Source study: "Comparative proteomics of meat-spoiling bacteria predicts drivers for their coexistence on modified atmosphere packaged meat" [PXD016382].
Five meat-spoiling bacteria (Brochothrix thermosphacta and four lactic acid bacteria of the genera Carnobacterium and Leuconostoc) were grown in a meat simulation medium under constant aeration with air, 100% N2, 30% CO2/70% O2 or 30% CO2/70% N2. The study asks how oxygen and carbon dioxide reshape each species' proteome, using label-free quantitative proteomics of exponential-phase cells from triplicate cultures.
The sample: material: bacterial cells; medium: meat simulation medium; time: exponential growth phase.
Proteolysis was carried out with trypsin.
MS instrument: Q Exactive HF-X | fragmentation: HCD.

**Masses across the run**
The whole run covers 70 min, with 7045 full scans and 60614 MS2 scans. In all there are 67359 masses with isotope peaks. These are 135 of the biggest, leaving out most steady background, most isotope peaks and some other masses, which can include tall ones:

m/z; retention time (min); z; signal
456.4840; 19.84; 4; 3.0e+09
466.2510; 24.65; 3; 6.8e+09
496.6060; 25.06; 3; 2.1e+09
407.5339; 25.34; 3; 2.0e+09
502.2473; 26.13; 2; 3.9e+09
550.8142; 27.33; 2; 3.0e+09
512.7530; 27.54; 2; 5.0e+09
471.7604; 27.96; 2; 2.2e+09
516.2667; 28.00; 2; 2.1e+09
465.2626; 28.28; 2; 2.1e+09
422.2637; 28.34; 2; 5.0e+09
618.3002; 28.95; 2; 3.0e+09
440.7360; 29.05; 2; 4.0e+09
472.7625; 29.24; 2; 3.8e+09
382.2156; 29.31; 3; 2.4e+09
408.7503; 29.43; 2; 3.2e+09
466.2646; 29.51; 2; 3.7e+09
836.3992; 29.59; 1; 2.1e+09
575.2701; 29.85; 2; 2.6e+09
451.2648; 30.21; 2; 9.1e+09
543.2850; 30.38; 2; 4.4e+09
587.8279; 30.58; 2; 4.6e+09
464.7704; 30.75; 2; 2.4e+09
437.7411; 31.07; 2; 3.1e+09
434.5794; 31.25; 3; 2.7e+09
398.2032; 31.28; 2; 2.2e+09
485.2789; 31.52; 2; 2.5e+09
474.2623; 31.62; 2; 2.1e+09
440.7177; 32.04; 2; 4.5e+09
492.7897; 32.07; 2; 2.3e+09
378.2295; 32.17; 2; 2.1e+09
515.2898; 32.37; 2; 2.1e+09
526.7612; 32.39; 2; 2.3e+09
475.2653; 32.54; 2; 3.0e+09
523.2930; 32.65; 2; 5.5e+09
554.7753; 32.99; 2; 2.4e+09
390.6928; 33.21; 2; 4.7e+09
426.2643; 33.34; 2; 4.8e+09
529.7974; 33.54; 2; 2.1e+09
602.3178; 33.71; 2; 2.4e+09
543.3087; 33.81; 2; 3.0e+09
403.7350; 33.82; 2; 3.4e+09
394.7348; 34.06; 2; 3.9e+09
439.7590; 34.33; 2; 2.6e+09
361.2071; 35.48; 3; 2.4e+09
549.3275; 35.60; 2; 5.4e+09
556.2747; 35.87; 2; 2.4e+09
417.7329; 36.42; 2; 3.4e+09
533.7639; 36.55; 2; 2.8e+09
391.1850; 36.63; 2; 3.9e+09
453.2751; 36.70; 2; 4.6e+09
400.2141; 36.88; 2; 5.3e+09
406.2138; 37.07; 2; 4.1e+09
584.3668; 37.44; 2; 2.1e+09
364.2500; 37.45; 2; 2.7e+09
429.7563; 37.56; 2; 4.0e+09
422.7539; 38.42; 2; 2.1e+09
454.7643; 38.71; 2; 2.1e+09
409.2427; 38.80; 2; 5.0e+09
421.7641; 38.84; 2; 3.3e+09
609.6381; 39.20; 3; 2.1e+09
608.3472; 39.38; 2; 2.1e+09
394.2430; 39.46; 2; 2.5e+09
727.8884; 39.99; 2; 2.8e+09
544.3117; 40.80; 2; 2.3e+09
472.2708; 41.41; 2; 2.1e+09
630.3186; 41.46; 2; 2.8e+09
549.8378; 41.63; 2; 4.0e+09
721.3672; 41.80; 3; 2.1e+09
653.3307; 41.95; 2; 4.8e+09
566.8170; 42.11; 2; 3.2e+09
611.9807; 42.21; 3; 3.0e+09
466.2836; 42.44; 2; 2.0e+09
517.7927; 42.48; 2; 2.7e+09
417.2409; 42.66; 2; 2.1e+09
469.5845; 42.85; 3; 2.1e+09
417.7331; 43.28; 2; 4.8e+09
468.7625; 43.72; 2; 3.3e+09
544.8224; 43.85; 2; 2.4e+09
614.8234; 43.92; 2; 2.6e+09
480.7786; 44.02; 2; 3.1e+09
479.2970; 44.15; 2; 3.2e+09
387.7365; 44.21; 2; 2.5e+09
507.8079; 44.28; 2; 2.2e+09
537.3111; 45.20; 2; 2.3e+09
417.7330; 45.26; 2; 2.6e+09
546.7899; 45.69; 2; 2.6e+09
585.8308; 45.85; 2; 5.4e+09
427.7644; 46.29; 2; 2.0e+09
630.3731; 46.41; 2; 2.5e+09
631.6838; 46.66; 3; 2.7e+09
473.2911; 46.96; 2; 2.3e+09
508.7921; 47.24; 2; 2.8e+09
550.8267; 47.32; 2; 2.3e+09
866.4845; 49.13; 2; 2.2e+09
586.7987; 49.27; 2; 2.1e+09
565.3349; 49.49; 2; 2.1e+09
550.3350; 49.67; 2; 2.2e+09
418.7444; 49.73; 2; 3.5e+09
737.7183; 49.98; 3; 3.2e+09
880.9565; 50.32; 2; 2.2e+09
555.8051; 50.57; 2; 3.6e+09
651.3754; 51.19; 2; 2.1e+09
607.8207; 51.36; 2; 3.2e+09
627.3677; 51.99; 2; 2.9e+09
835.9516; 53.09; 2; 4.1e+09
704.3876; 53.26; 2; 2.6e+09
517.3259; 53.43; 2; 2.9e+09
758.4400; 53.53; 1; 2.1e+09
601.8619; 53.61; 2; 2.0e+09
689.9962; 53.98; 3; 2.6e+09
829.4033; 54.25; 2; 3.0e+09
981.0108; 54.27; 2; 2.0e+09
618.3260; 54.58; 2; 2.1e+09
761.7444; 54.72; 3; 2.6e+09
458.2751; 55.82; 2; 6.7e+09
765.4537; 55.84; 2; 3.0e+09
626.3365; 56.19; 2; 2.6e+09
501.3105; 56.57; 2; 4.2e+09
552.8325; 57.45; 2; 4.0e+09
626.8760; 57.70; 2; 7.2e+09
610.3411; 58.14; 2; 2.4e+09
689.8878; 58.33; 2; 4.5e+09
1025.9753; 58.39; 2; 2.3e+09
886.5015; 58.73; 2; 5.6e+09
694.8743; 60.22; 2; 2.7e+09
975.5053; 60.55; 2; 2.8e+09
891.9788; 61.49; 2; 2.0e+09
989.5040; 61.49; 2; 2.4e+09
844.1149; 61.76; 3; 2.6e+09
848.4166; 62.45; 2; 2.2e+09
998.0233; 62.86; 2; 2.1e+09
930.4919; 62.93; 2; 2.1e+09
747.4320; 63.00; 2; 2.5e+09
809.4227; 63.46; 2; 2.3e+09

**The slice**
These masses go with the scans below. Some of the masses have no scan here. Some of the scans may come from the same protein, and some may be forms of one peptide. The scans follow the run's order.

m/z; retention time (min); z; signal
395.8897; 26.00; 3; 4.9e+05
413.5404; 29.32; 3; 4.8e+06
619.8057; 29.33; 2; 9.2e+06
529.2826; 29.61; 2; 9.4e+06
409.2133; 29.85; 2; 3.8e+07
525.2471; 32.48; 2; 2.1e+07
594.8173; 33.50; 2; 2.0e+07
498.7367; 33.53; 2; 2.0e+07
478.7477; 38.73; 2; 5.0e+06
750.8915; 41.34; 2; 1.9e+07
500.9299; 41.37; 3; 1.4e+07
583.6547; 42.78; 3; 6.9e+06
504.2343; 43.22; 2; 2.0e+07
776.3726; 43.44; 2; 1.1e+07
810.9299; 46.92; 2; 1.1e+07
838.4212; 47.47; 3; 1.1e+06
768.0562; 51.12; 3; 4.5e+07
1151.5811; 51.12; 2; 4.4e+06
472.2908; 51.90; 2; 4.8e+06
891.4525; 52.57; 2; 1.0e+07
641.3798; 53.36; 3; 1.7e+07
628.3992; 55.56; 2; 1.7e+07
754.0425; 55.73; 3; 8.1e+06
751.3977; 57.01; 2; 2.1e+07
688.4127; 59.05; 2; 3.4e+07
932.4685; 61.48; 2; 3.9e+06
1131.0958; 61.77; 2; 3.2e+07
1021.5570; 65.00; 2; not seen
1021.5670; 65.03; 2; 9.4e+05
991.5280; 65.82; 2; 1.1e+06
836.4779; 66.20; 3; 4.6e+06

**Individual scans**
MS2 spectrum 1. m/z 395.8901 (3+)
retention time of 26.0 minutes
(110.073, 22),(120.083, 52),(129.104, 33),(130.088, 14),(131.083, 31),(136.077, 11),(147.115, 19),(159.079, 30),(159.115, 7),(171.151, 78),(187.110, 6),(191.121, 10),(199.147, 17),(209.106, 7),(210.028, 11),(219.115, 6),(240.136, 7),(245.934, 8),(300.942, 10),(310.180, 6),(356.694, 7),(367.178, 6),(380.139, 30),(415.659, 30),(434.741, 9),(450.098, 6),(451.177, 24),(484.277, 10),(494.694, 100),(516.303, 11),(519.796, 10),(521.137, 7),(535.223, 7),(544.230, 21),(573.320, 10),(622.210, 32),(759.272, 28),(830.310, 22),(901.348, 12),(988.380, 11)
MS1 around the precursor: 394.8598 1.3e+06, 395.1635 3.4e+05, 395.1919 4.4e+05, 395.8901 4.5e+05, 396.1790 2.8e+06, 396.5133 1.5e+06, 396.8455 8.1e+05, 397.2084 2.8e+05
Peptide candidates:
#1 FAVGVHGDQKK: highly likely, 85%
Peaks accounted for:
  110.073 immonium H
  120.083 immonium F
  129.104 y1-H2O+
  130.088 y1-NH3+
  147.115 y1+
  191.121 a2+
  219.115 b2+
  356.694 y6++
  434.741 y8++
  484.277 y9++
  519.796 y10++

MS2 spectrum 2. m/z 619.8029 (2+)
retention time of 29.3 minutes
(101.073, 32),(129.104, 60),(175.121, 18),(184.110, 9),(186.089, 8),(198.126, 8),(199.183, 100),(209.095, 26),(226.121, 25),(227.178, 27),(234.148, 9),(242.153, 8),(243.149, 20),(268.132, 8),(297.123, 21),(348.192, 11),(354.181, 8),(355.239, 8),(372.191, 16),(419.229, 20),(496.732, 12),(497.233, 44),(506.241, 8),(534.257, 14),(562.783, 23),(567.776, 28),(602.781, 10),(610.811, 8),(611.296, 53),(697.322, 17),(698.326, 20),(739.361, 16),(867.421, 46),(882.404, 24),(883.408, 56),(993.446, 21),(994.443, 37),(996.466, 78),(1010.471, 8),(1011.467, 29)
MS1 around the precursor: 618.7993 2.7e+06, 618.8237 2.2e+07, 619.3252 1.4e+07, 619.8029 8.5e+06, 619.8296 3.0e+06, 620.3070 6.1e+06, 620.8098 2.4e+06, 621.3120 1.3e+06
Peptide candidates:
#1 NKEQQSWYR: highly likely, 90%
Peaks accounted for:
  101.073 immonium Q
  175.121 y1+
  226.121 b2-NH3+
  243.149 b2+
  354.181 b3-H2O+
  372.191 b3+
  562.783 y8++
  611.296 y4+
  698.326 b6-NH3+
  739.361 y5+
  867.421 y6+
  883.408 b7-H2O+
  996.466 y7+

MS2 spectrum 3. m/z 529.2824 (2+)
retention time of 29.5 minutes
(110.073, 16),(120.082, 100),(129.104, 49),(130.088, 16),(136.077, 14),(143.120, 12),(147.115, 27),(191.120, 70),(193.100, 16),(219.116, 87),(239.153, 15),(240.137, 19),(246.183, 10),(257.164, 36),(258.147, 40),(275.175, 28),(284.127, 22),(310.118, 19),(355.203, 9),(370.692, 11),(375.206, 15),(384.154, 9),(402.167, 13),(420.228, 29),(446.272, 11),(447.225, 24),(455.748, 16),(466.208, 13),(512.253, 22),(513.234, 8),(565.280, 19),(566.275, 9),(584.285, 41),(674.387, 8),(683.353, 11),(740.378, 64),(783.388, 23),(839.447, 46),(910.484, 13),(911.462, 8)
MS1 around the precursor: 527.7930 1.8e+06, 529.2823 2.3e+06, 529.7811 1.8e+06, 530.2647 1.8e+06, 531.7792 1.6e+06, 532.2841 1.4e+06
Compared with scan 1, the neutral mass is about 128.10 Da lighter. Recurring here: that scan's b2+ and y1+. Moved by the same mass, divided by the ion's charge: that scan's y8++ to 370.692 (y7++ here), y9++ to 420.228 (y8++ here), y10++ to 455.748 (y9++ here).
Peptide candidates:
#1 FAVGVHGDQK: almost certain, 99%
Peaks accounted for:
  110.073 immonium H
  120.082 immonium F
  129.104 y1-H2O+
  130.088 y1-NH3+
  147.115 y1+
  191.120 a2+
  219.116 b2+
  257.164 y2-H2O+
  258.147 y2-NH3+
  275.175 y2+
  310.118 int HGD
  370.692 y7++
  375.206 b4+
  420.228 y8++
  447.225 y4+
  455.748 y9++
  566.275 y5-H2O+
  584.285 y5+
  683.353 y6+
  740.378 y7+
  783.388 b8+
  839.447 y8+
  910.484 y9+

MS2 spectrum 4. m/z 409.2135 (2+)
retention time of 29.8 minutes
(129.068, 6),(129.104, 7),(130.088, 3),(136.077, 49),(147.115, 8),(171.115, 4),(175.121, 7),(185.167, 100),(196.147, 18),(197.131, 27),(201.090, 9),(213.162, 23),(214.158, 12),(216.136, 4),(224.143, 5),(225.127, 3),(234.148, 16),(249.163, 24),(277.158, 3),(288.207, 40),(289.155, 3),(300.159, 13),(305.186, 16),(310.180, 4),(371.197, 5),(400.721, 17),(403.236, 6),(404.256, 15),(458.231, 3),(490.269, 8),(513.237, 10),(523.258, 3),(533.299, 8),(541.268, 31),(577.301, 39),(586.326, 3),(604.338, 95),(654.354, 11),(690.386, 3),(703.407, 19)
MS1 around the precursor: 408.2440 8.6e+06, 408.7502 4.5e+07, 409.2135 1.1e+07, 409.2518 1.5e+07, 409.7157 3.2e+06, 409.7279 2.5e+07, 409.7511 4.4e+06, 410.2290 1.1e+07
Peptide candidates:
#1 YLGSSYK: almost certain, 98%
Peaks accounted for:
  129.104 y1-H2O+
  130.088 y1-NH3+
  136.077 immonium Y
  147.115 y1+
  249.163 a2+
  277.158 b2+
  310.180 y2+
  523.258 y5-H2O+
  541.268 y5+
  654.354 y6+
Another precursor seems to contribute: LVAEVASK (2+), giving b2+ 213.162, y2+ 234.148, y3+ 305.186, y4+ 404.256, y5+ 533.299, y6+ 604.338, y7+ 703.407

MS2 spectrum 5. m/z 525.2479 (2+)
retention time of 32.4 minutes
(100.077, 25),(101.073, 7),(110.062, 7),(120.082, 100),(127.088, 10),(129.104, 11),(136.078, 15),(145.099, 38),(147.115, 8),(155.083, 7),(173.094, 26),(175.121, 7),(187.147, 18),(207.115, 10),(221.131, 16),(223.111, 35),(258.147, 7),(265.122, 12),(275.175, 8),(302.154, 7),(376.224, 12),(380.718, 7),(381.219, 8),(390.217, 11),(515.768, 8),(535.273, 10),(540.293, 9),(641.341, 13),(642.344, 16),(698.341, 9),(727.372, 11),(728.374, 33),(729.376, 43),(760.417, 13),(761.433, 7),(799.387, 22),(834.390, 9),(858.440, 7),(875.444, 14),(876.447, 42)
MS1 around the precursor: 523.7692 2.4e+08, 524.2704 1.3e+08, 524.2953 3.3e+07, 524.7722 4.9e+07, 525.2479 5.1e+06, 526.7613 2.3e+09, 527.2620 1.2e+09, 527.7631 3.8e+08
Peptide candidates:
#1 SYTYQTMR: highly likely, 90%
Peaks accounted for:
  136.078 immonium Y
  175.121 y1+
  223.111 a2+
  535.273 y4+
  698.341 y5+
  799.387 y6+

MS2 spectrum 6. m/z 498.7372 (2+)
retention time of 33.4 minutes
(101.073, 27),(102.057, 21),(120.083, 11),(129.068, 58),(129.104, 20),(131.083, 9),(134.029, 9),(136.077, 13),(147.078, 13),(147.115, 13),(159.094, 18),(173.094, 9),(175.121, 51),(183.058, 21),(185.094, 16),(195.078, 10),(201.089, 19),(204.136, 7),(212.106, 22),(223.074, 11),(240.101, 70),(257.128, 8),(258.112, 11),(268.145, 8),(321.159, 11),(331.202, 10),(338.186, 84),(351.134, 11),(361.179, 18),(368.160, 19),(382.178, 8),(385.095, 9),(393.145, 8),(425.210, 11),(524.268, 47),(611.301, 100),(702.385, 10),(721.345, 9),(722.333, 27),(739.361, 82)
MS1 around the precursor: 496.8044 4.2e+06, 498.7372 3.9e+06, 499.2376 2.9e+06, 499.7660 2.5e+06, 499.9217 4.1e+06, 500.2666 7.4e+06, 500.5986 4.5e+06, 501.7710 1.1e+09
Relative to scan 2, this peptide measures about 242.13 Da lighter. The peaks in common include scan 2's y1+, y4+ and y5+.
Peptide candidates:
#1 EQQSWYR: highly likely, 90%
Peaks accounted for:
  101.073 immonium Q
  102.057 a1+
  136.077 immonium Y
  159.094 immonium W
  175.121 y1+
  240.101 b2-H2O+
  257.128 int QQ
  258.112 b2+
  321.159 y2-NH3+
  338.186 y2+
  361.179 y5-H2O++
  368.160 b3-H2O+
  425.210 y6-H2O++
  524.268 y3+
  611.301 y4+
  721.345 y5-H2O+
  722.333 y5-NH3+
  739.361 y5+

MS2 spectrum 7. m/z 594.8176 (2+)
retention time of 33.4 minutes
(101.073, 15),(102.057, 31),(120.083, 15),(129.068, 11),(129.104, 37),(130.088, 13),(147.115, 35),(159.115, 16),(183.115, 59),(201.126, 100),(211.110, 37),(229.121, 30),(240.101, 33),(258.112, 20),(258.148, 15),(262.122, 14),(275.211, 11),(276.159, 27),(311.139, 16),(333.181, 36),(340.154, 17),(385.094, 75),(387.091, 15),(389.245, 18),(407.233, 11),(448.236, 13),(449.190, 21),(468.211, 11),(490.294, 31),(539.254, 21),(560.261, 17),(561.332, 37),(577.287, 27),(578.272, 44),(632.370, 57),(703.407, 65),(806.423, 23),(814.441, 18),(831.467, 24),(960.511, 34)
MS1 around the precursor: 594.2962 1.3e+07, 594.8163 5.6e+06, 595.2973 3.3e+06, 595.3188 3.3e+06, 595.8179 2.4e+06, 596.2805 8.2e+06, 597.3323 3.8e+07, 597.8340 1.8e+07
Peptide candidates:
#1 EVEQAAATLEK: almost certain, 99%
Peaks accounted for:
  101.073 immonium Q
  102.057 a1+
  129.104 y1-H2O+
  130.088 y1-NH3+
  147.115 y1+
  201.126 a2+
  211.110 b2-H2O+
  229.121 b2+
  240.101 int EQ-H2O
  258.112 int EQ
  258.148 y2-H2O+
  276.159 y2+
  340.154 b3-H2O+
  389.245 y3+
  407.233 y8-H2O++
  468.211 b4-H2O+
  490.294 y4+
  539.254 b5-H2O+
  561.332 y5+
  632.370 y6+
  703.407 y7+
  814.441 y8-NH3+
  831.467 y8+
  960.511 y9+

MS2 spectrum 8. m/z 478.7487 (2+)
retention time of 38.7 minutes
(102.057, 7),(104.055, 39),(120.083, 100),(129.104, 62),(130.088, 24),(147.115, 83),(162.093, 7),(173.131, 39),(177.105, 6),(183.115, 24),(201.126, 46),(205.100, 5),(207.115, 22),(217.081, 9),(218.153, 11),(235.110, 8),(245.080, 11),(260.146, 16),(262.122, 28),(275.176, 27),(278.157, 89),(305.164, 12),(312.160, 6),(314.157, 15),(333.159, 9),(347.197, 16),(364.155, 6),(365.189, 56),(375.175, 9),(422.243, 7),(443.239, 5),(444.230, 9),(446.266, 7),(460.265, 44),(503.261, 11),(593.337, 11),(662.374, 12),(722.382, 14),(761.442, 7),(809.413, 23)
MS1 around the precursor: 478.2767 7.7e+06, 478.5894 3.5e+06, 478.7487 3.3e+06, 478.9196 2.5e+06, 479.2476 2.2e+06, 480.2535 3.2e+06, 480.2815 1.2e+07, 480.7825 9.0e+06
Peptide candidates:
#1 FSEFVAEK: almost certain, 99%
Peaks accounted for:
  102.057 immonium E
  120.083 immonium F
  129.104 y1-H2O+
  130.088 y1-NH3+
  147.115 y1+
  207.115 a2+
  235.110 b2+
  347.197 y3+
  364.155 b3+
  446.266 y4+
  593.337 y5+
  722.382 y6+
  809.413 y7+

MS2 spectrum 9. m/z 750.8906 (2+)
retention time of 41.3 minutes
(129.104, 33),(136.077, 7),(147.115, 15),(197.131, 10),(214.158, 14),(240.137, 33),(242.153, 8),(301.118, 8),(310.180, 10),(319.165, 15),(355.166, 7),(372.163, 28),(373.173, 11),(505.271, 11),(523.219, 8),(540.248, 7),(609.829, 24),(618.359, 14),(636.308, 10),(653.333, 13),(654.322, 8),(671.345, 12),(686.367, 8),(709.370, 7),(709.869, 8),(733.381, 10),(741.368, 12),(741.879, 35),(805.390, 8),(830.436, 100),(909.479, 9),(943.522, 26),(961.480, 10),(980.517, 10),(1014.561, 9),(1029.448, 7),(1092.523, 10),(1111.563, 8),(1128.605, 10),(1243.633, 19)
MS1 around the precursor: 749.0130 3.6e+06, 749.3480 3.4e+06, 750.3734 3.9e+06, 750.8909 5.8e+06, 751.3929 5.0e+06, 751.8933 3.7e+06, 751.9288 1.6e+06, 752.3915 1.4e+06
Peptide candidates:
#1 EKDNALPDLSVGDK: almost certain, 99%
Peaks accounted for:
  129.104 y1-H2O+
  147.115 y1+
  240.137 b2-H2O+
  301.118 int DNA
  319.165 y3+
  355.166 b3-H2O+
  373.173 b3+
  505.271 y5+
  540.248 b5-H2O+
  618.359 y6+
  653.333 b6-H2O+
  654.322 b6-NH3+
  671.345 b6+
  686.367 y13++
  733.381 y7+
  741.879 precursor-H2O++
  830.436 y8+
  943.522 y9+
  1014.561 y10+
  1128.605 y11+
  1243.633 y12+

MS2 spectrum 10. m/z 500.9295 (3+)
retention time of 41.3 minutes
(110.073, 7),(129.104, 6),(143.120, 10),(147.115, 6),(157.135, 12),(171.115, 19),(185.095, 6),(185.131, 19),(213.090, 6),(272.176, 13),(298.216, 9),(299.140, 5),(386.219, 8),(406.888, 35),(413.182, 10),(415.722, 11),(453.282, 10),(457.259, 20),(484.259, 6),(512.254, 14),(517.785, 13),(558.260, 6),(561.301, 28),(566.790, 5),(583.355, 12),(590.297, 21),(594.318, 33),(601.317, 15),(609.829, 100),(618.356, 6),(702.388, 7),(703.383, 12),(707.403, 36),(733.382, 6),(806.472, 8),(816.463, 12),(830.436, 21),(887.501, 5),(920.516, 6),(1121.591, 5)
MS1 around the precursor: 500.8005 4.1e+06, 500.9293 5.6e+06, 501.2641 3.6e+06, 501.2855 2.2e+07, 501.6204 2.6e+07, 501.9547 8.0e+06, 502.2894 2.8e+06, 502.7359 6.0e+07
The same neutral mass as scan 9, in a different charge state and at about the same time. Shared peaks include that scan's y1+, y6+, y7+ and y8+.
Peptide candidates:
#1 EKDNALPDLSVGDK: highly likely, 90%
Peaks accounted for:
  129.104 y1-H2O+
  147.115 y1+
  415.722 y8++
  558.260 b5+
  618.356 y6+
  733.382 y7+
  830.436 y8+
Another precursor seems to contribute: IGIPSNNVLHANPR (3+), giving b2+ 171.115, y2+ 272.176, y3+ 386.219, y4+ 457.259, y5+ 594.318, y6+ 707.403, y7+ 806.472, y8+ 920.516, y10+ 1121.591

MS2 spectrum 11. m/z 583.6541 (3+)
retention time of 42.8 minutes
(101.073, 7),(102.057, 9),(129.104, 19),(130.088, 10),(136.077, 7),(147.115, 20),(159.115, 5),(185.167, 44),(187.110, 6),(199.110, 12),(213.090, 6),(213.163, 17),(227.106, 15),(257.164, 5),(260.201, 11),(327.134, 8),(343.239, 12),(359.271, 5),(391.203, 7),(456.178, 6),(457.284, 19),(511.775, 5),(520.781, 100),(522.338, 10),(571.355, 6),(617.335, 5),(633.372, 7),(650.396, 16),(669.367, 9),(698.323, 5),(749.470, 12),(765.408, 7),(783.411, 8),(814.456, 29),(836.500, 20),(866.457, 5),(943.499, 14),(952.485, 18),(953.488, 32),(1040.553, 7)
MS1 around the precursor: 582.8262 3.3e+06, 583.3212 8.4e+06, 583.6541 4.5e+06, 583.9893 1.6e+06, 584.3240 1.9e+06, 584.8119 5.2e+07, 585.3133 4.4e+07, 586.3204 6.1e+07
Peptide candidates:
#1 KQSLPDNESVQYVLK as its M+1 isotope: almost certain, 99%
Peaks accounted for:
  101.073 immonium Q
  102.057 immonium E
  129.104 y1-H2O+
  130.088 y1-NH3+
  136.077 immonium Y
  147.115 y1+
  257.164 b2+
  260.201 y2+
  327.134 int PDN
  359.271 y3+
  391.203 int VQY
  456.178 int PDNE
  457.284 b4+
  522.338 y4+
  633.372 y5-NH3+
  650.396 y5+
  669.367 b6+
  749.470 y6+
  765.408 b7-H2O+
  783.411 b7+
  836.500 y7+

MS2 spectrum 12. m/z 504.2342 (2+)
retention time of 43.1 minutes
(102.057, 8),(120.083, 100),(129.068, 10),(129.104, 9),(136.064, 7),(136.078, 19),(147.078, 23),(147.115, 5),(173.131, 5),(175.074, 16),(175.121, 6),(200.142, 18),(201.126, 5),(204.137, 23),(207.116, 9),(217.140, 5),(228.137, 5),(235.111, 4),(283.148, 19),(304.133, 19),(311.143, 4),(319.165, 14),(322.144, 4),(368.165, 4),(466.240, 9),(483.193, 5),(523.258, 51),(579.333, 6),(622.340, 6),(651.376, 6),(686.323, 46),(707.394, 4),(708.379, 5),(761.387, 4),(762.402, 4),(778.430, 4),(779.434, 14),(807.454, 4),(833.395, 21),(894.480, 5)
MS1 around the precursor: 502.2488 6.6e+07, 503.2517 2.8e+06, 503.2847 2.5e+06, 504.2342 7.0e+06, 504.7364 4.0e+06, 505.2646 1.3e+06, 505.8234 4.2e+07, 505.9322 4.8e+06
Peptide candidates:
#1 SSFYGFDGK: almost certain, 99%
Peaks accounted for:
  120.083 immonium F
  129.104 y1-H2O+
  136.078 immonium Y
  147.078 a2+
  147.115 y1+
  175.074 b2+
  204.137 y2+
  207.116 int SF-CO
  235.111 int SF
  283.148 int FY-CO
  304.133 b3-H2O+
  311.143 int FY
  319.165 y3+
  322.144 b3+
  368.165 int FYG
  466.240 y4+
  483.193 int YGFD
  523.258 y5+
  686.323 y6+
  833.395 y7+

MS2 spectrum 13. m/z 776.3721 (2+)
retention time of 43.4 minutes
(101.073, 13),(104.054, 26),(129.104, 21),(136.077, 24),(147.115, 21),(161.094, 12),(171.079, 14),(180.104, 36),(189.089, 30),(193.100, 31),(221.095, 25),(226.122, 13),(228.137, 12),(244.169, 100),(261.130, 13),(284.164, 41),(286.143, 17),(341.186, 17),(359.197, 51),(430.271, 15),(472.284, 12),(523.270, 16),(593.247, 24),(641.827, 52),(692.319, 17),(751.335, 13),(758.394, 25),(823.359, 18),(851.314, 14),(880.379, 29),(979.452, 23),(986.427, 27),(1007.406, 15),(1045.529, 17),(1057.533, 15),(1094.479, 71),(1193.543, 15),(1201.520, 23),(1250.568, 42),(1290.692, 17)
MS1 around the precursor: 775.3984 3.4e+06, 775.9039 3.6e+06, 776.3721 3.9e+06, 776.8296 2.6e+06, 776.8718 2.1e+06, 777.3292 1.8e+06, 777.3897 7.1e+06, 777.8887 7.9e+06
Peptide candidates:
#1 STLGVDVENDYDPK: almost certain, 99%
Peaks accounted for:
  129.104 y1-H2O+
  136.077 immonium Y
  147.115 y1+
  161.094 a2+
  171.079 b2-H2O+
  189.089 b2+
  244.169 y2+
  284.164 b3-H2O+
  341.186 b4-H2O+
  359.197 b4+
  751.335 y6+
  880.379 y7+
  979.452 y8+
  1094.479 y9+
  1193.543 b11+
  1250.568 y11+

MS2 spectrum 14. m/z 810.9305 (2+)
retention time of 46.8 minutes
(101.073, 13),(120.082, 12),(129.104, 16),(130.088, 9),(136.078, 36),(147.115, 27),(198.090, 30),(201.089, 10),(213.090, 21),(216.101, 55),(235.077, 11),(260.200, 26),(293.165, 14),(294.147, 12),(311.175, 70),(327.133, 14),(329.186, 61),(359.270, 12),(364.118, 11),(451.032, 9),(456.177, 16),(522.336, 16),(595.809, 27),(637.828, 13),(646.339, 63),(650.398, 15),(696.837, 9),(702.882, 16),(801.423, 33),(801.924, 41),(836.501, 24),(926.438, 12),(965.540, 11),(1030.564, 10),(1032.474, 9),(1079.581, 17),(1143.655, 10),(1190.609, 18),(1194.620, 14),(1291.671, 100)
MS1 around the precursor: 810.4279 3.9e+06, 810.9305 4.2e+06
Peptide candidates:
#1 QSLPDNESVQYVLK as its M+1 isotope: almost certain, 99%
Peaks accounted for:
  101.073 a1+
  129.104 y1-H2O+
  130.088 y1-NH3+
  136.078 immonium Y
  147.115 y1+
  198.090 b2-H2O+
  213.090 int PD
  216.101 b2+
  260.200 y2+
  311.175 b3-H2O+
  327.133 int PDN
  329.186 b3+
  359.270 y3+
  456.177 int PDNE
  522.336 y4+
  637.828 y11-NH3++
  646.339 y11++
  650.398 y5+
  702.882 y12++
  801.423 precursor-H2O++
  801.924 precursor-H2O++ 13C
  836.501 y7+
  965.540 y8+
  1079.581 y9+
  1194.620 y10+
  1291.671 y11+

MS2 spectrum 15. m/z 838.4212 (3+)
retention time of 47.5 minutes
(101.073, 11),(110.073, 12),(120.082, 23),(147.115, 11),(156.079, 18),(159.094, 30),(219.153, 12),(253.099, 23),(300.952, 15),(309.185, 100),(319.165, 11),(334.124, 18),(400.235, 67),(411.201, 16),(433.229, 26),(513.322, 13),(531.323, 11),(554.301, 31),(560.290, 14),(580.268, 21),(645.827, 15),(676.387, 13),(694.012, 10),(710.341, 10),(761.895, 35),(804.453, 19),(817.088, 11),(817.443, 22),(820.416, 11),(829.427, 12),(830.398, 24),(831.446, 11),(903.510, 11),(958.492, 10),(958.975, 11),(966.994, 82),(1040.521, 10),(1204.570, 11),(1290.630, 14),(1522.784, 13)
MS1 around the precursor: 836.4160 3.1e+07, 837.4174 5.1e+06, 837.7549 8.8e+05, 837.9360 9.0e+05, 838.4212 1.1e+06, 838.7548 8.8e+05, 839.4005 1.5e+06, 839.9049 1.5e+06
Peptide candidates:
#1 VFWM(+15.99)PNAQPIDGTHASAISPSNR as its M+1 isotope: about even, 60%
Peaks accounted for:
  101.073 immonium Q
  110.073 immonium H
  120.082 immonium F
  159.094 immonium W
  219.153 a2+
  433.229 b3+
  560.290 y5+
  580.268 b4+
  694.012 y20+++
  761.895 y15++
  831.446 y8+
  966.994 y19++
  1040.521 y20++
  1522.784 y15+

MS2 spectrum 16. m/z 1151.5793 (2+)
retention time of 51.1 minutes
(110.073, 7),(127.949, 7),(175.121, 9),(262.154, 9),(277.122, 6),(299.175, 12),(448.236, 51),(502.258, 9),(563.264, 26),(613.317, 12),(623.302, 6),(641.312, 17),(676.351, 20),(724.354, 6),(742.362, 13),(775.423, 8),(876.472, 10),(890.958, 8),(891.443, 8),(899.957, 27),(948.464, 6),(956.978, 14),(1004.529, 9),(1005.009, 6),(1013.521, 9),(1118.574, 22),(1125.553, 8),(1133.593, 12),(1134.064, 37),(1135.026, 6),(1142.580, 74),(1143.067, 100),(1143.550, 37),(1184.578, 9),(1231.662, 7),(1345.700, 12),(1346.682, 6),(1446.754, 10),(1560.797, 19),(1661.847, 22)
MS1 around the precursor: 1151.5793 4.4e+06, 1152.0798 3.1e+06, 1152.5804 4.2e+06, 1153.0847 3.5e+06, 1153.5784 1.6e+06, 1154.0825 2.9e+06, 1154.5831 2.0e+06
Peptide candidates:
#1 EFLNHTNTNINQTVIDWSR: almost certain, 99%
Peaks accounted for:
  110.073 immonium H
  175.121 y1+
  262.154 y2+
  277.122 b2+
  448.236 y3+
  563.264 y4+
  613.317 a5+
  623.302 b5-H2O+
  641.312 b5+
  676.351 y5+
  724.354 b6-H2O+
  742.362 b6+
  775.423 y6+
  876.472 y7+
  890.958 y15-H2O++
  891.443 y15-NH3++
  899.957 y15++
  948.464 y16-NH3++
  956.978 y16++
  1004.529 y8+
  1005.009 y17-NH3++
  1013.521 y17++
  1118.574 y9+
  1142.580 precursor-H2O++
  1143.067 precursor-NH3++
  1184.578 b10+
  1231.662 y10+
  1345.700 y11+
  1446.754 y12+
  1560.797 y13+
  1661.847 y14+

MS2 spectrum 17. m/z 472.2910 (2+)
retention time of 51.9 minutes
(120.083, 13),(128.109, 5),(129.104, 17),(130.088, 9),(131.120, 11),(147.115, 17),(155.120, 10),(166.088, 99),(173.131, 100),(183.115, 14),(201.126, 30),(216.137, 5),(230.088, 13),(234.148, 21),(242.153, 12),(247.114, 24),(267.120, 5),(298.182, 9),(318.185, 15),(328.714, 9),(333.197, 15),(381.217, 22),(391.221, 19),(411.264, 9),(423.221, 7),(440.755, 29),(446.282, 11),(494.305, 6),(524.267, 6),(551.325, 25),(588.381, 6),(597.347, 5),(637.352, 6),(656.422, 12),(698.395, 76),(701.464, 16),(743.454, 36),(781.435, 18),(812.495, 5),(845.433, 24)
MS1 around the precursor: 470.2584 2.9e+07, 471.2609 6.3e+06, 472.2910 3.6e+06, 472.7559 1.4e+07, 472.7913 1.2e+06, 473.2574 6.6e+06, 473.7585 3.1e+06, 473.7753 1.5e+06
Peptide candidates:
#1 SISPILWK: almost certain, 99%
Peaks accounted for:
  129.104 y1-H2O+
  130.088 y1-NH3+
  147.115 y1+
  173.131 a2+
  183.115 b2-H2O+
  201.126 b2+
  298.182 int ISP
  328.714 y5++
  333.197 y2+
  411.264 int ISPI
  446.282 y3+
  656.422 y5+
  743.454 y6+

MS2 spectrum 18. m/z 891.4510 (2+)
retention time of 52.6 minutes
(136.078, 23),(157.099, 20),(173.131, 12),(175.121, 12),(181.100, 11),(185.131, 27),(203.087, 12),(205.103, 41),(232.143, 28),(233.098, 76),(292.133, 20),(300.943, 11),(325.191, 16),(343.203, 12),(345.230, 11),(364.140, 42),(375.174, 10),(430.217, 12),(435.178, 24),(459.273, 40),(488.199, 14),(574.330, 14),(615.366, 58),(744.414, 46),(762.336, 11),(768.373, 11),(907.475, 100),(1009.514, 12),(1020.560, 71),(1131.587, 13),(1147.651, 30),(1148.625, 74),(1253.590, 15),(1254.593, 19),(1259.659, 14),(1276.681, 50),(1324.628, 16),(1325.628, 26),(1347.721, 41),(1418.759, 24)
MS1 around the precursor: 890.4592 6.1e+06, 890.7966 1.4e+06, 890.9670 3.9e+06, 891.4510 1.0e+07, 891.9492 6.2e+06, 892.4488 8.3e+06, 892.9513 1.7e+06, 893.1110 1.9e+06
Peptide candidates:
#1 TMMAAQQLYEGVNLGR: almost certain, 99%
Peaks accounted for:
  136.078 immonium Y
  157.099 int GV
  175.121 y1+
  203.087 int MA
  205.103 a2+
  232.143 y2+
  233.098 b2+
  345.230 y3+
  364.140 b3+
  435.178 b4+
  459.273 y4+
  615.366 y6+
  744.414 y7+
  762.336 b7+
  907.475 y8+
  1020.560 y9+
  1131.587 y10-NH3+
  1148.625 y10+
  1259.659 y11-NH3+
  1276.681 y11+
  1347.721 y12+
  1418.759 y13+

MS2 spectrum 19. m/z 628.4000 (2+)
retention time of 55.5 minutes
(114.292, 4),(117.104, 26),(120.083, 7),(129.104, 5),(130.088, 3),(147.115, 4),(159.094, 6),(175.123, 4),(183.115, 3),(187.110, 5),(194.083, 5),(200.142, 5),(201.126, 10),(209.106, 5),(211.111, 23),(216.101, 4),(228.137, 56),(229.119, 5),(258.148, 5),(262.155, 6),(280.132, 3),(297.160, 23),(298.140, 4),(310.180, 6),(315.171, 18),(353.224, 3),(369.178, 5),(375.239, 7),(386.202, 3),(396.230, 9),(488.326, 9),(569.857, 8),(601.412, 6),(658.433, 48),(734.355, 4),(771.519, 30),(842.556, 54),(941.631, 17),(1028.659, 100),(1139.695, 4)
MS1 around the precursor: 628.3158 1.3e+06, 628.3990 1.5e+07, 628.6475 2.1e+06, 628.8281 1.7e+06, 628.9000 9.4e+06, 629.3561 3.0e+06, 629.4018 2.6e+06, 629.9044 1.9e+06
Peptide candidates:
#1 VQSVALGLIISR: almost certain, 99%
Peaks accounted for:
  175.123 y1+
  183.115 int IS-H2O
  187.110 int SV
  200.142 a2+
  201.126 int IS
  211.111 b2-NH3+
  216.101 int QS
  228.137 b2+
  258.148 int SVA
  262.155 y2+
  297.160 b3-H2O+
  315.171 b3+
  375.239 y3+
  396.230 b4-H2O+
  488.326 y4+
  569.857 y11-H2O++
  601.412 y5+
  658.433 y6+
  771.519 y7+
  842.556 y8+
  941.631 y9+
  1028.659 y10+
  1139.695 y11-NH3+

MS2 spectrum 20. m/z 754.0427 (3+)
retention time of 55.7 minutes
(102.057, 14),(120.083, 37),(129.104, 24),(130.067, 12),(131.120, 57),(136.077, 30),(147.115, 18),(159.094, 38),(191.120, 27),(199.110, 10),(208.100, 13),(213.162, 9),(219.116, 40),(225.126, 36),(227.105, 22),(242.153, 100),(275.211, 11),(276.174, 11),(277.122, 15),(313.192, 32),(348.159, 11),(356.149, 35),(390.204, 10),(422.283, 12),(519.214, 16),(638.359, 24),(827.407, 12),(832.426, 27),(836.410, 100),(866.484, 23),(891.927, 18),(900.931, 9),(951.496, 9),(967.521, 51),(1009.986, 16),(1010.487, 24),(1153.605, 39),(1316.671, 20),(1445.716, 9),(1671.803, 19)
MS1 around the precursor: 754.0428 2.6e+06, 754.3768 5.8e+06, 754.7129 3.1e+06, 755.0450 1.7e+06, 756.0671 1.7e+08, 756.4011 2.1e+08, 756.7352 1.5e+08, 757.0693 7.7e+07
Peptide candidates:
#1 IQAFEPEEYWTLDSEFKK: almost certain, 99%
Peaks accounted for:
  102.057 immonium E
  120.083 immonium F
  129.104 y1-H2O+
  136.077 immonium Y
  147.115 y1+
  159.094 immonium W
  191.120 int AF-CO
  199.110 int EP-CO
  219.116 int AF
  225.126 b2-NH3+
  227.105 int EP
  242.153 b2+
  275.211 y2+
  276.174 int FK
  277.122 int FE
  313.192 b3+
  348.159 int AFE
  356.149 int EPE
  422.283 y3+
  519.214 int PEEY
  638.359 y5+
  827.407 y13-H2O++
  836.410 y13++
  891.927 y14-H2O++
  900.931 y14++
  967.521 y8+
  1009.986 y16++
  1010.487 y16++ 13C
  1153.605 y9+
  1316.671 y10+
  1445.716 y11+
  1671.803 y13+

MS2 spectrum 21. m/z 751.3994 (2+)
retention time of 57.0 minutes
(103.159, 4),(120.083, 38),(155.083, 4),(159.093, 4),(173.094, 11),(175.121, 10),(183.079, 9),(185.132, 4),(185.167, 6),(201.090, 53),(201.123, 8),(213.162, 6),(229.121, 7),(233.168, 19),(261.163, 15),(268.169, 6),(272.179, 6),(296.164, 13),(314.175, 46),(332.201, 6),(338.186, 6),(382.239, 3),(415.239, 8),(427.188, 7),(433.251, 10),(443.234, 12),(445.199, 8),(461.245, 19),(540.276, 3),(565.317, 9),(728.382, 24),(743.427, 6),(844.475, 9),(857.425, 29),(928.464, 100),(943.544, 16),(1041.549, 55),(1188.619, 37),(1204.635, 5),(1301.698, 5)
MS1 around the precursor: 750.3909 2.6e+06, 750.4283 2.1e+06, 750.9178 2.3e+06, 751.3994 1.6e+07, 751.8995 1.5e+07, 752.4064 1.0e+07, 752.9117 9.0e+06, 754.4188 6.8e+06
Peptide candidates:
#1 EALFIAEYNLYR: almost certain, 99%
Peaks accounted for:
  120.083 immonium F
  173.094 a2+
  175.121 y1+
  183.079 b2-H2O+
  185.132 int AL
  201.090 b2+
  233.168 int LF-CO
  261.163 int LF
  296.164 b3-H2O+
  314.175 b3+
  332.201 int ALF
  338.186 y2+
  433.251 a4+
  443.234 b4-H2O+
  461.245 b4+
  565.317 y4+
  728.382 y5+
  857.425 y6+
  928.464 y7+
  1041.549 y8+
  1188.619 y9+
  1301.698 y10+
Another precursor seems to contribute: DIDTIVTGNILGNR (2+), giving b2+ 229.121, b4+ 445.199, y7+ 743.427, y8+ 844.475, y9+ 943.544

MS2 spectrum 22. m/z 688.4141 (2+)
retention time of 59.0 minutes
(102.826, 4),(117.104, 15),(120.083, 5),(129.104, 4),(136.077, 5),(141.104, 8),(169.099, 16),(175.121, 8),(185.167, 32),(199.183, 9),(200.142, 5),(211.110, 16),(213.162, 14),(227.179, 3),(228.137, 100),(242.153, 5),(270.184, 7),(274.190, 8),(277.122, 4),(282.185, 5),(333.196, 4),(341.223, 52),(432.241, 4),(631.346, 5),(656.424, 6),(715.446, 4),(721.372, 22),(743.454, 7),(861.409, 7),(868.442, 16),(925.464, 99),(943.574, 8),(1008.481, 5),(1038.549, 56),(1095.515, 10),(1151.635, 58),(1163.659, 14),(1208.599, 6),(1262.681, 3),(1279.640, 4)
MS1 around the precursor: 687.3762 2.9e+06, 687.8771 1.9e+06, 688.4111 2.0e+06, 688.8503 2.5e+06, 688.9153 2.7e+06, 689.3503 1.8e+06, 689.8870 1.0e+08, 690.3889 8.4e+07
Compared with scan 17, the neutral mass is about 432.25 Da heavier. Shared peaks include scan 17's y2+, y5+ and y6+.
Peptide candidates:
#1 LVGYSISPILWK: highly likely, 90%
Peaks accounted for:
  129.104 y1-H2O+
  136.077 immonium Y
  185.167 a2+
  213.162 b2+
  270.184 b3+
  333.196 y2+
  656.424 y5+
  743.454 y6+
  943.574 y8+
  1163.659 y10+

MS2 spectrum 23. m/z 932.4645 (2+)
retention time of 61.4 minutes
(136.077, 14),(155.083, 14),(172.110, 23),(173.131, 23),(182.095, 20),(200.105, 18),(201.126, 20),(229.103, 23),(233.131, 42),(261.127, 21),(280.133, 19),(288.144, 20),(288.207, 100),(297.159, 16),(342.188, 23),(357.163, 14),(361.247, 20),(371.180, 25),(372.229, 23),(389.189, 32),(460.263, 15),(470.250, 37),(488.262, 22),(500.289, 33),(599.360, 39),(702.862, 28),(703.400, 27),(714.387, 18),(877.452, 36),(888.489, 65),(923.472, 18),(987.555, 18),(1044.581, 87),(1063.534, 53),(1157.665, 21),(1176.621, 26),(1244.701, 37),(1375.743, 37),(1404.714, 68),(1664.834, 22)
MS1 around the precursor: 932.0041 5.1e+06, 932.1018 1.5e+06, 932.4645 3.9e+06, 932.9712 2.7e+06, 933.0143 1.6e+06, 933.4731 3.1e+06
Peptide candidates:
#1 QAPYPMLWYDVPDIR: highly likely, 90%
Peaks accounted for:
  136.077 immonium Y
  172.110 a2+
  182.095 b2-H2O+
  200.105 b2+
  229.103 int PM
  233.131 int PY-CO
  261.127 int PY
  280.133 b3-NH3+
  288.207 y2+
  297.159 b3+
  342.188 int PML
  500.289 y4+
  599.360 y5+
  702.862 y11++
  714.387 y6+
  877.452 y7+
  923.472 precursor-H2O++
  1063.534 y8+
  1176.621 y9+
  1404.714 y11+
  1664.834 y13+
Another precursor seems to contribute: SIMGVMSLGVGQGADVTIK (2+), giving b2+ 201.126, y3+ 361.247, b4+ 389.189, b5+ 488.262, y9+ 888.489, y10+ 987.555, y11+ 1044.581, y12+ 1157.665, y13+ 1244.701, y14+ 1375.743

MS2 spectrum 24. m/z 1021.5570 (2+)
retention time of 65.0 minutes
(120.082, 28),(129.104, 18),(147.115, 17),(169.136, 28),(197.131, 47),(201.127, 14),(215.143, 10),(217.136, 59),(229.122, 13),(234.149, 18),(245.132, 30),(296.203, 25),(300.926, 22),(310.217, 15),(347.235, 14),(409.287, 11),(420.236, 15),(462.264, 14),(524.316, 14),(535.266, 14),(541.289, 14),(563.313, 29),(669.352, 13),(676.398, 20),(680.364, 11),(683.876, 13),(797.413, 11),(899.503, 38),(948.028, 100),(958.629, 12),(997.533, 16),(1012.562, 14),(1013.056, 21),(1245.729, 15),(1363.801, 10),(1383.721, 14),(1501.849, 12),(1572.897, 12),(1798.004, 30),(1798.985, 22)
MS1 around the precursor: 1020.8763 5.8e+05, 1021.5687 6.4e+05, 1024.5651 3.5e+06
Peptide candidates:
#1 FPPQAQQSIQQLLTDISK: highly likely, 90%
Peaks accounted for:
  120.082 immonium F
  129.104 y1-H2O+
  147.115 y1+
  201.127 int SI
  215.143 int LT
  217.136 a2+
  229.122 int DI
  234.149 y2+
  245.132 b2+
  347.235 y3+
  462.264 y4+
  541.289 b5+
  563.313 y5+
  669.352 b6+
  676.398 y6+
  797.413 b7+
  899.503 y16++
  948.028 y17++
  997.533 b9+
  1012.562 precursor-H2O++
  1013.056 precursor-NH3++
  1245.729 y11+
  1501.849 y13+
  1572.897 y14+
  1798.004 y16+
Another precursor seems to contribute: VPVIDGSVTELTATLEKEVTVDEVNAAMK (3+), giving b2+ 197.131, b3+ 296.203, b4+ 409.287, y4+ 420.236, b5+ 524.316

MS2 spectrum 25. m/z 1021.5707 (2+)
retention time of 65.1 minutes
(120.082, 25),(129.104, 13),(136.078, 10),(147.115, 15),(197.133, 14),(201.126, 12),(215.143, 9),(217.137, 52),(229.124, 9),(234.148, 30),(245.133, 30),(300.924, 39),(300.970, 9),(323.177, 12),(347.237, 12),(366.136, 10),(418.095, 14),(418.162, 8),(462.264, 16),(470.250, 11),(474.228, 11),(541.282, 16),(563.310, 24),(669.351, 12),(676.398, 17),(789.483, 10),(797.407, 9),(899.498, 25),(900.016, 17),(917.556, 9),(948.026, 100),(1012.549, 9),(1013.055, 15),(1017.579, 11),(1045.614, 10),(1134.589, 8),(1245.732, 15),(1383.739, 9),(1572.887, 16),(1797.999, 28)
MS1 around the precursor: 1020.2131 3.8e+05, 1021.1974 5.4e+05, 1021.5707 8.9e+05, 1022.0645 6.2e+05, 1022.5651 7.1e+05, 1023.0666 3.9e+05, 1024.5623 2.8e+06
The same precursor as scan 24 and at about the same time. Shared peaks include that scan's y4+, y5+, y6+, y11+, y14+, y16+, y16++ and y17++.
Peptide candidates:
#1 FPPQAQQSIQQLLTDISK: highly likely, 90%
Peaks accounted for:
  120.082 immonium F
  129.104 y1-H2O+
  147.115 y1+
  197.133 int LT-H2O
  201.126 int SI
  215.143 int LT
  217.137 a2+
  229.124 int DI
  234.148 y2+
  245.133 b2+
  323.177 int PPQ
  347.237 y3+
  462.264 y4+
  470.250 b4+
  541.282 b5+
  563.310 y5+
  669.351 b6+
  676.398 y6+
  789.483 y7+
  797.407 b7+
  899.498 y16++
  917.556 y8+
  948.026 y17++
  1012.549 precursor-H2O++
  1013.055 precursor-NH3++
  1045.614 y9+
  1245.732 y11+
  1572.887 y14+
  1797.999 y16+

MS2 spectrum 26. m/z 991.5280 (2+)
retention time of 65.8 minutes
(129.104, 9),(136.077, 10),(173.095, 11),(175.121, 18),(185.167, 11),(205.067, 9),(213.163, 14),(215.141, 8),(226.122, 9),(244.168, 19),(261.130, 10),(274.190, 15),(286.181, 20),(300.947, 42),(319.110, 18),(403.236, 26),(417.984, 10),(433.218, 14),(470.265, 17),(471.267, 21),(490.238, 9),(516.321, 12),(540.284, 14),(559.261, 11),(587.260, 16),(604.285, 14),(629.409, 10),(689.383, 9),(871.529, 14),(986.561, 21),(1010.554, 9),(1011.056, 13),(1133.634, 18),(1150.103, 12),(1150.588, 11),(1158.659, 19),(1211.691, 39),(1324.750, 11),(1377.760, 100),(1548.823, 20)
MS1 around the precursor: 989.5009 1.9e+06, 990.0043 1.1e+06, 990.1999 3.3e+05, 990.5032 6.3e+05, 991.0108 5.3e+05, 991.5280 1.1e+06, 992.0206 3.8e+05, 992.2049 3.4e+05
Peptide candidates:
#1 TAIM(+15.99)GNPFFDIELIEVR as its M+1 isotope: almost certain, 99%
Peaks accounted for:
  173.095 b2+
  175.121 y1+
  205.067 int M(+15.99)G
  261.130 int IM(+15.99)
  274.190 y2+
  286.181 b3+
  319.110 int M(+15.99)GN
  403.236 y3+
  433.218 b4+
  490.238 b5+
  516.321 y4+
  540.284 b6-CH4SO+
  587.260 b6-NH3+
  604.285 b6+
  629.409 y5+
  689.383 y11++
  871.529 y7+
  986.561 y8+
  1133.634 y9+
  1377.760 y11+
  1548.823 y13+

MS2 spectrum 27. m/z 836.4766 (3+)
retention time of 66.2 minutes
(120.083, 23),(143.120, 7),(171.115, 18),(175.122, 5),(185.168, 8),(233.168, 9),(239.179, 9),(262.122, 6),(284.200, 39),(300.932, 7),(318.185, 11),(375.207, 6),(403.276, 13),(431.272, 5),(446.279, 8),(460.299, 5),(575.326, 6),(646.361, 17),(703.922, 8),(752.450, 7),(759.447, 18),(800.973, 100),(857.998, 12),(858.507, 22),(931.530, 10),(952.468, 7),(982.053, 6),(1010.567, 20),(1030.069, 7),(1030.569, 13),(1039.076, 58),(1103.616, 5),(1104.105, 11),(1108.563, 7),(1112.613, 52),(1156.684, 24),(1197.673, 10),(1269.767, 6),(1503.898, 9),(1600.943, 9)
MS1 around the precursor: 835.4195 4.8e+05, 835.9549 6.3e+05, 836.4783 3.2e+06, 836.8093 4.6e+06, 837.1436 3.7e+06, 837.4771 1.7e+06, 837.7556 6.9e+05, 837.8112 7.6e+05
Peptide candidates:
#1 IGIFGGTFNPPHIGQLVLAETIGR: almost certain, 99%
Peaks accounted for:
  120.083 immonium F
  143.120 a2+
  171.115 b2+
  175.122 y1+
  262.122 int FN
  284.200 b3+
  318.185 int GIF
  375.207 int GIFG
  403.276 a4+
  431.272 b4+
  446.279 y4+
  575.326 y5+
  646.361 b7+
  703.922 y13++
  752.450 y14++
  759.447 y7+
  800.973 y15++
  857.998 y16++
  858.507 y8+
  931.530 b18++
  982.053 y18++
  1010.567 y19++
  1030.069 y20-H2O++
  1030.569 y20-NH3++
  1039.076 y20++
  1103.616 y21-H2O++
  1104.105 y21-NH3++
  1112.613 y21++
  1156.684 y11+
  1197.673 y23++
  1269.767 y12+
  1503.898 y14+
  1600.943 y15+

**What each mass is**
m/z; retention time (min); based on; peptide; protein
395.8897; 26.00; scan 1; FAVGVHGDQKK; nadD
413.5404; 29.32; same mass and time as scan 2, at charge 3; NKEQQSWYR; AI-2E family transporter (A0A9Q3SZM4)
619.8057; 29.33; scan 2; NKEQQSWYR; AI-2E family transporter (A0A9Q3SZM4)
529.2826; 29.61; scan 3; FAVGVHGDQK; nadD
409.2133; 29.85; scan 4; YLGSSYK; topA
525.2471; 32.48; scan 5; SYTYQTMR; nadD
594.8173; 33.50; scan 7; EVEQAAATLEK; topA
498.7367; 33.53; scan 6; EQQSWYR; AI-2E family transporter (A0A9Q3SZM4)
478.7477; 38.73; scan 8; FSEFVAEK; AI-2E family transporter (A0A9Q3SZM4)
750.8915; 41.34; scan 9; EKDNALPDLSVGDK; topA
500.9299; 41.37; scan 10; EKDNALPDLSVGDK; topA
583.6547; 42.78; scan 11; KQSLPDNESVQYVLK as its M+1 isotope; topA
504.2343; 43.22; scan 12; SSFYGFDGK; topA
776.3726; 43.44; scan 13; STLGVDVENDYDPK; topA
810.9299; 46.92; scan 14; QSLPDNESVQYVLK as its M+1 isotope; topA
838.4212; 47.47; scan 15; VFWM(+15.99)PNAQPIDGTHASAISPSNR as its M+1 isotope (uncertain); nadD, if the peptide is right
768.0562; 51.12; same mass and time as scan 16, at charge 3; EFLNHTNTNINQTVIDWSR; AI-2E family transporter (A0A9Q3SZM4)
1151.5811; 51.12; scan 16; EFLNHTNTNINQTVIDWSR; AI-2E family transporter (A0A9Q3SZM4)
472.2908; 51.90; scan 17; SISPILWK; topA
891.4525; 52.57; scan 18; TMMAAQQLYEGVNLGR; topA
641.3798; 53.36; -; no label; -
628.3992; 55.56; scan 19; VQSVALGLIISR; topA
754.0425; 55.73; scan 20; IQAFEPEEYWTLDSEFKK; topA
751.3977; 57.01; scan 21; EALFIAEYNLYR; nadD
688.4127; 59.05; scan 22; LVGYSISPILWK; topA
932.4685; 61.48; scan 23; QAPYPMLWYDVPDIR; nadD
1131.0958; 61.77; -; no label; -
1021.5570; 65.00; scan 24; FPPQAQQSIQQLLTDISK; AI-2E family transporter (A0A9Q3SZM4)
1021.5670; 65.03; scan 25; FPPQAQQSIQQLLTDISK; AI-2E family transporter (A0A9Q3SZM4)
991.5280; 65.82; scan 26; TAIM(+15.99)GNPFFDIELIEVR as its M+1 isotope; nadD
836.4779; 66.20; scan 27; IGIFGGTFNPPHIGQLVLAETIGR; nadD

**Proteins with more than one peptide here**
- Scans 1, 3, 5, 21, 23, 26 and 27: 7 peptides of Probable nicotinate-nucleotide adenylyltransferase (nadD, A0A9Q3XUG8). These scans cover residues 24-47, 82-98, 103-110, 148-173 and 197-208 of its 212 residues. Scan 15 may belong here too.
- Scans 2, 6, 8, 16, 24 and 25: 5 peptides of AI-2E family transporter (C122C_1814, A0A9Q3SZM4). These scans cover residues 4-12, 145-163 and 204-229 of its 384 residues.
- Scans 4, 7, 9, 10, 11, 12, 13, 14, 17, 18, 19, 20 and 22: 12 peptides of DNA topoisomerase 1 (topA, A0A9Q3XTD4). These scans cover residues 43-49, 63-76, 168-179, 190-201, 205-222, 229-252, 298-313, 448-461 and 577-587 of its 696 residues.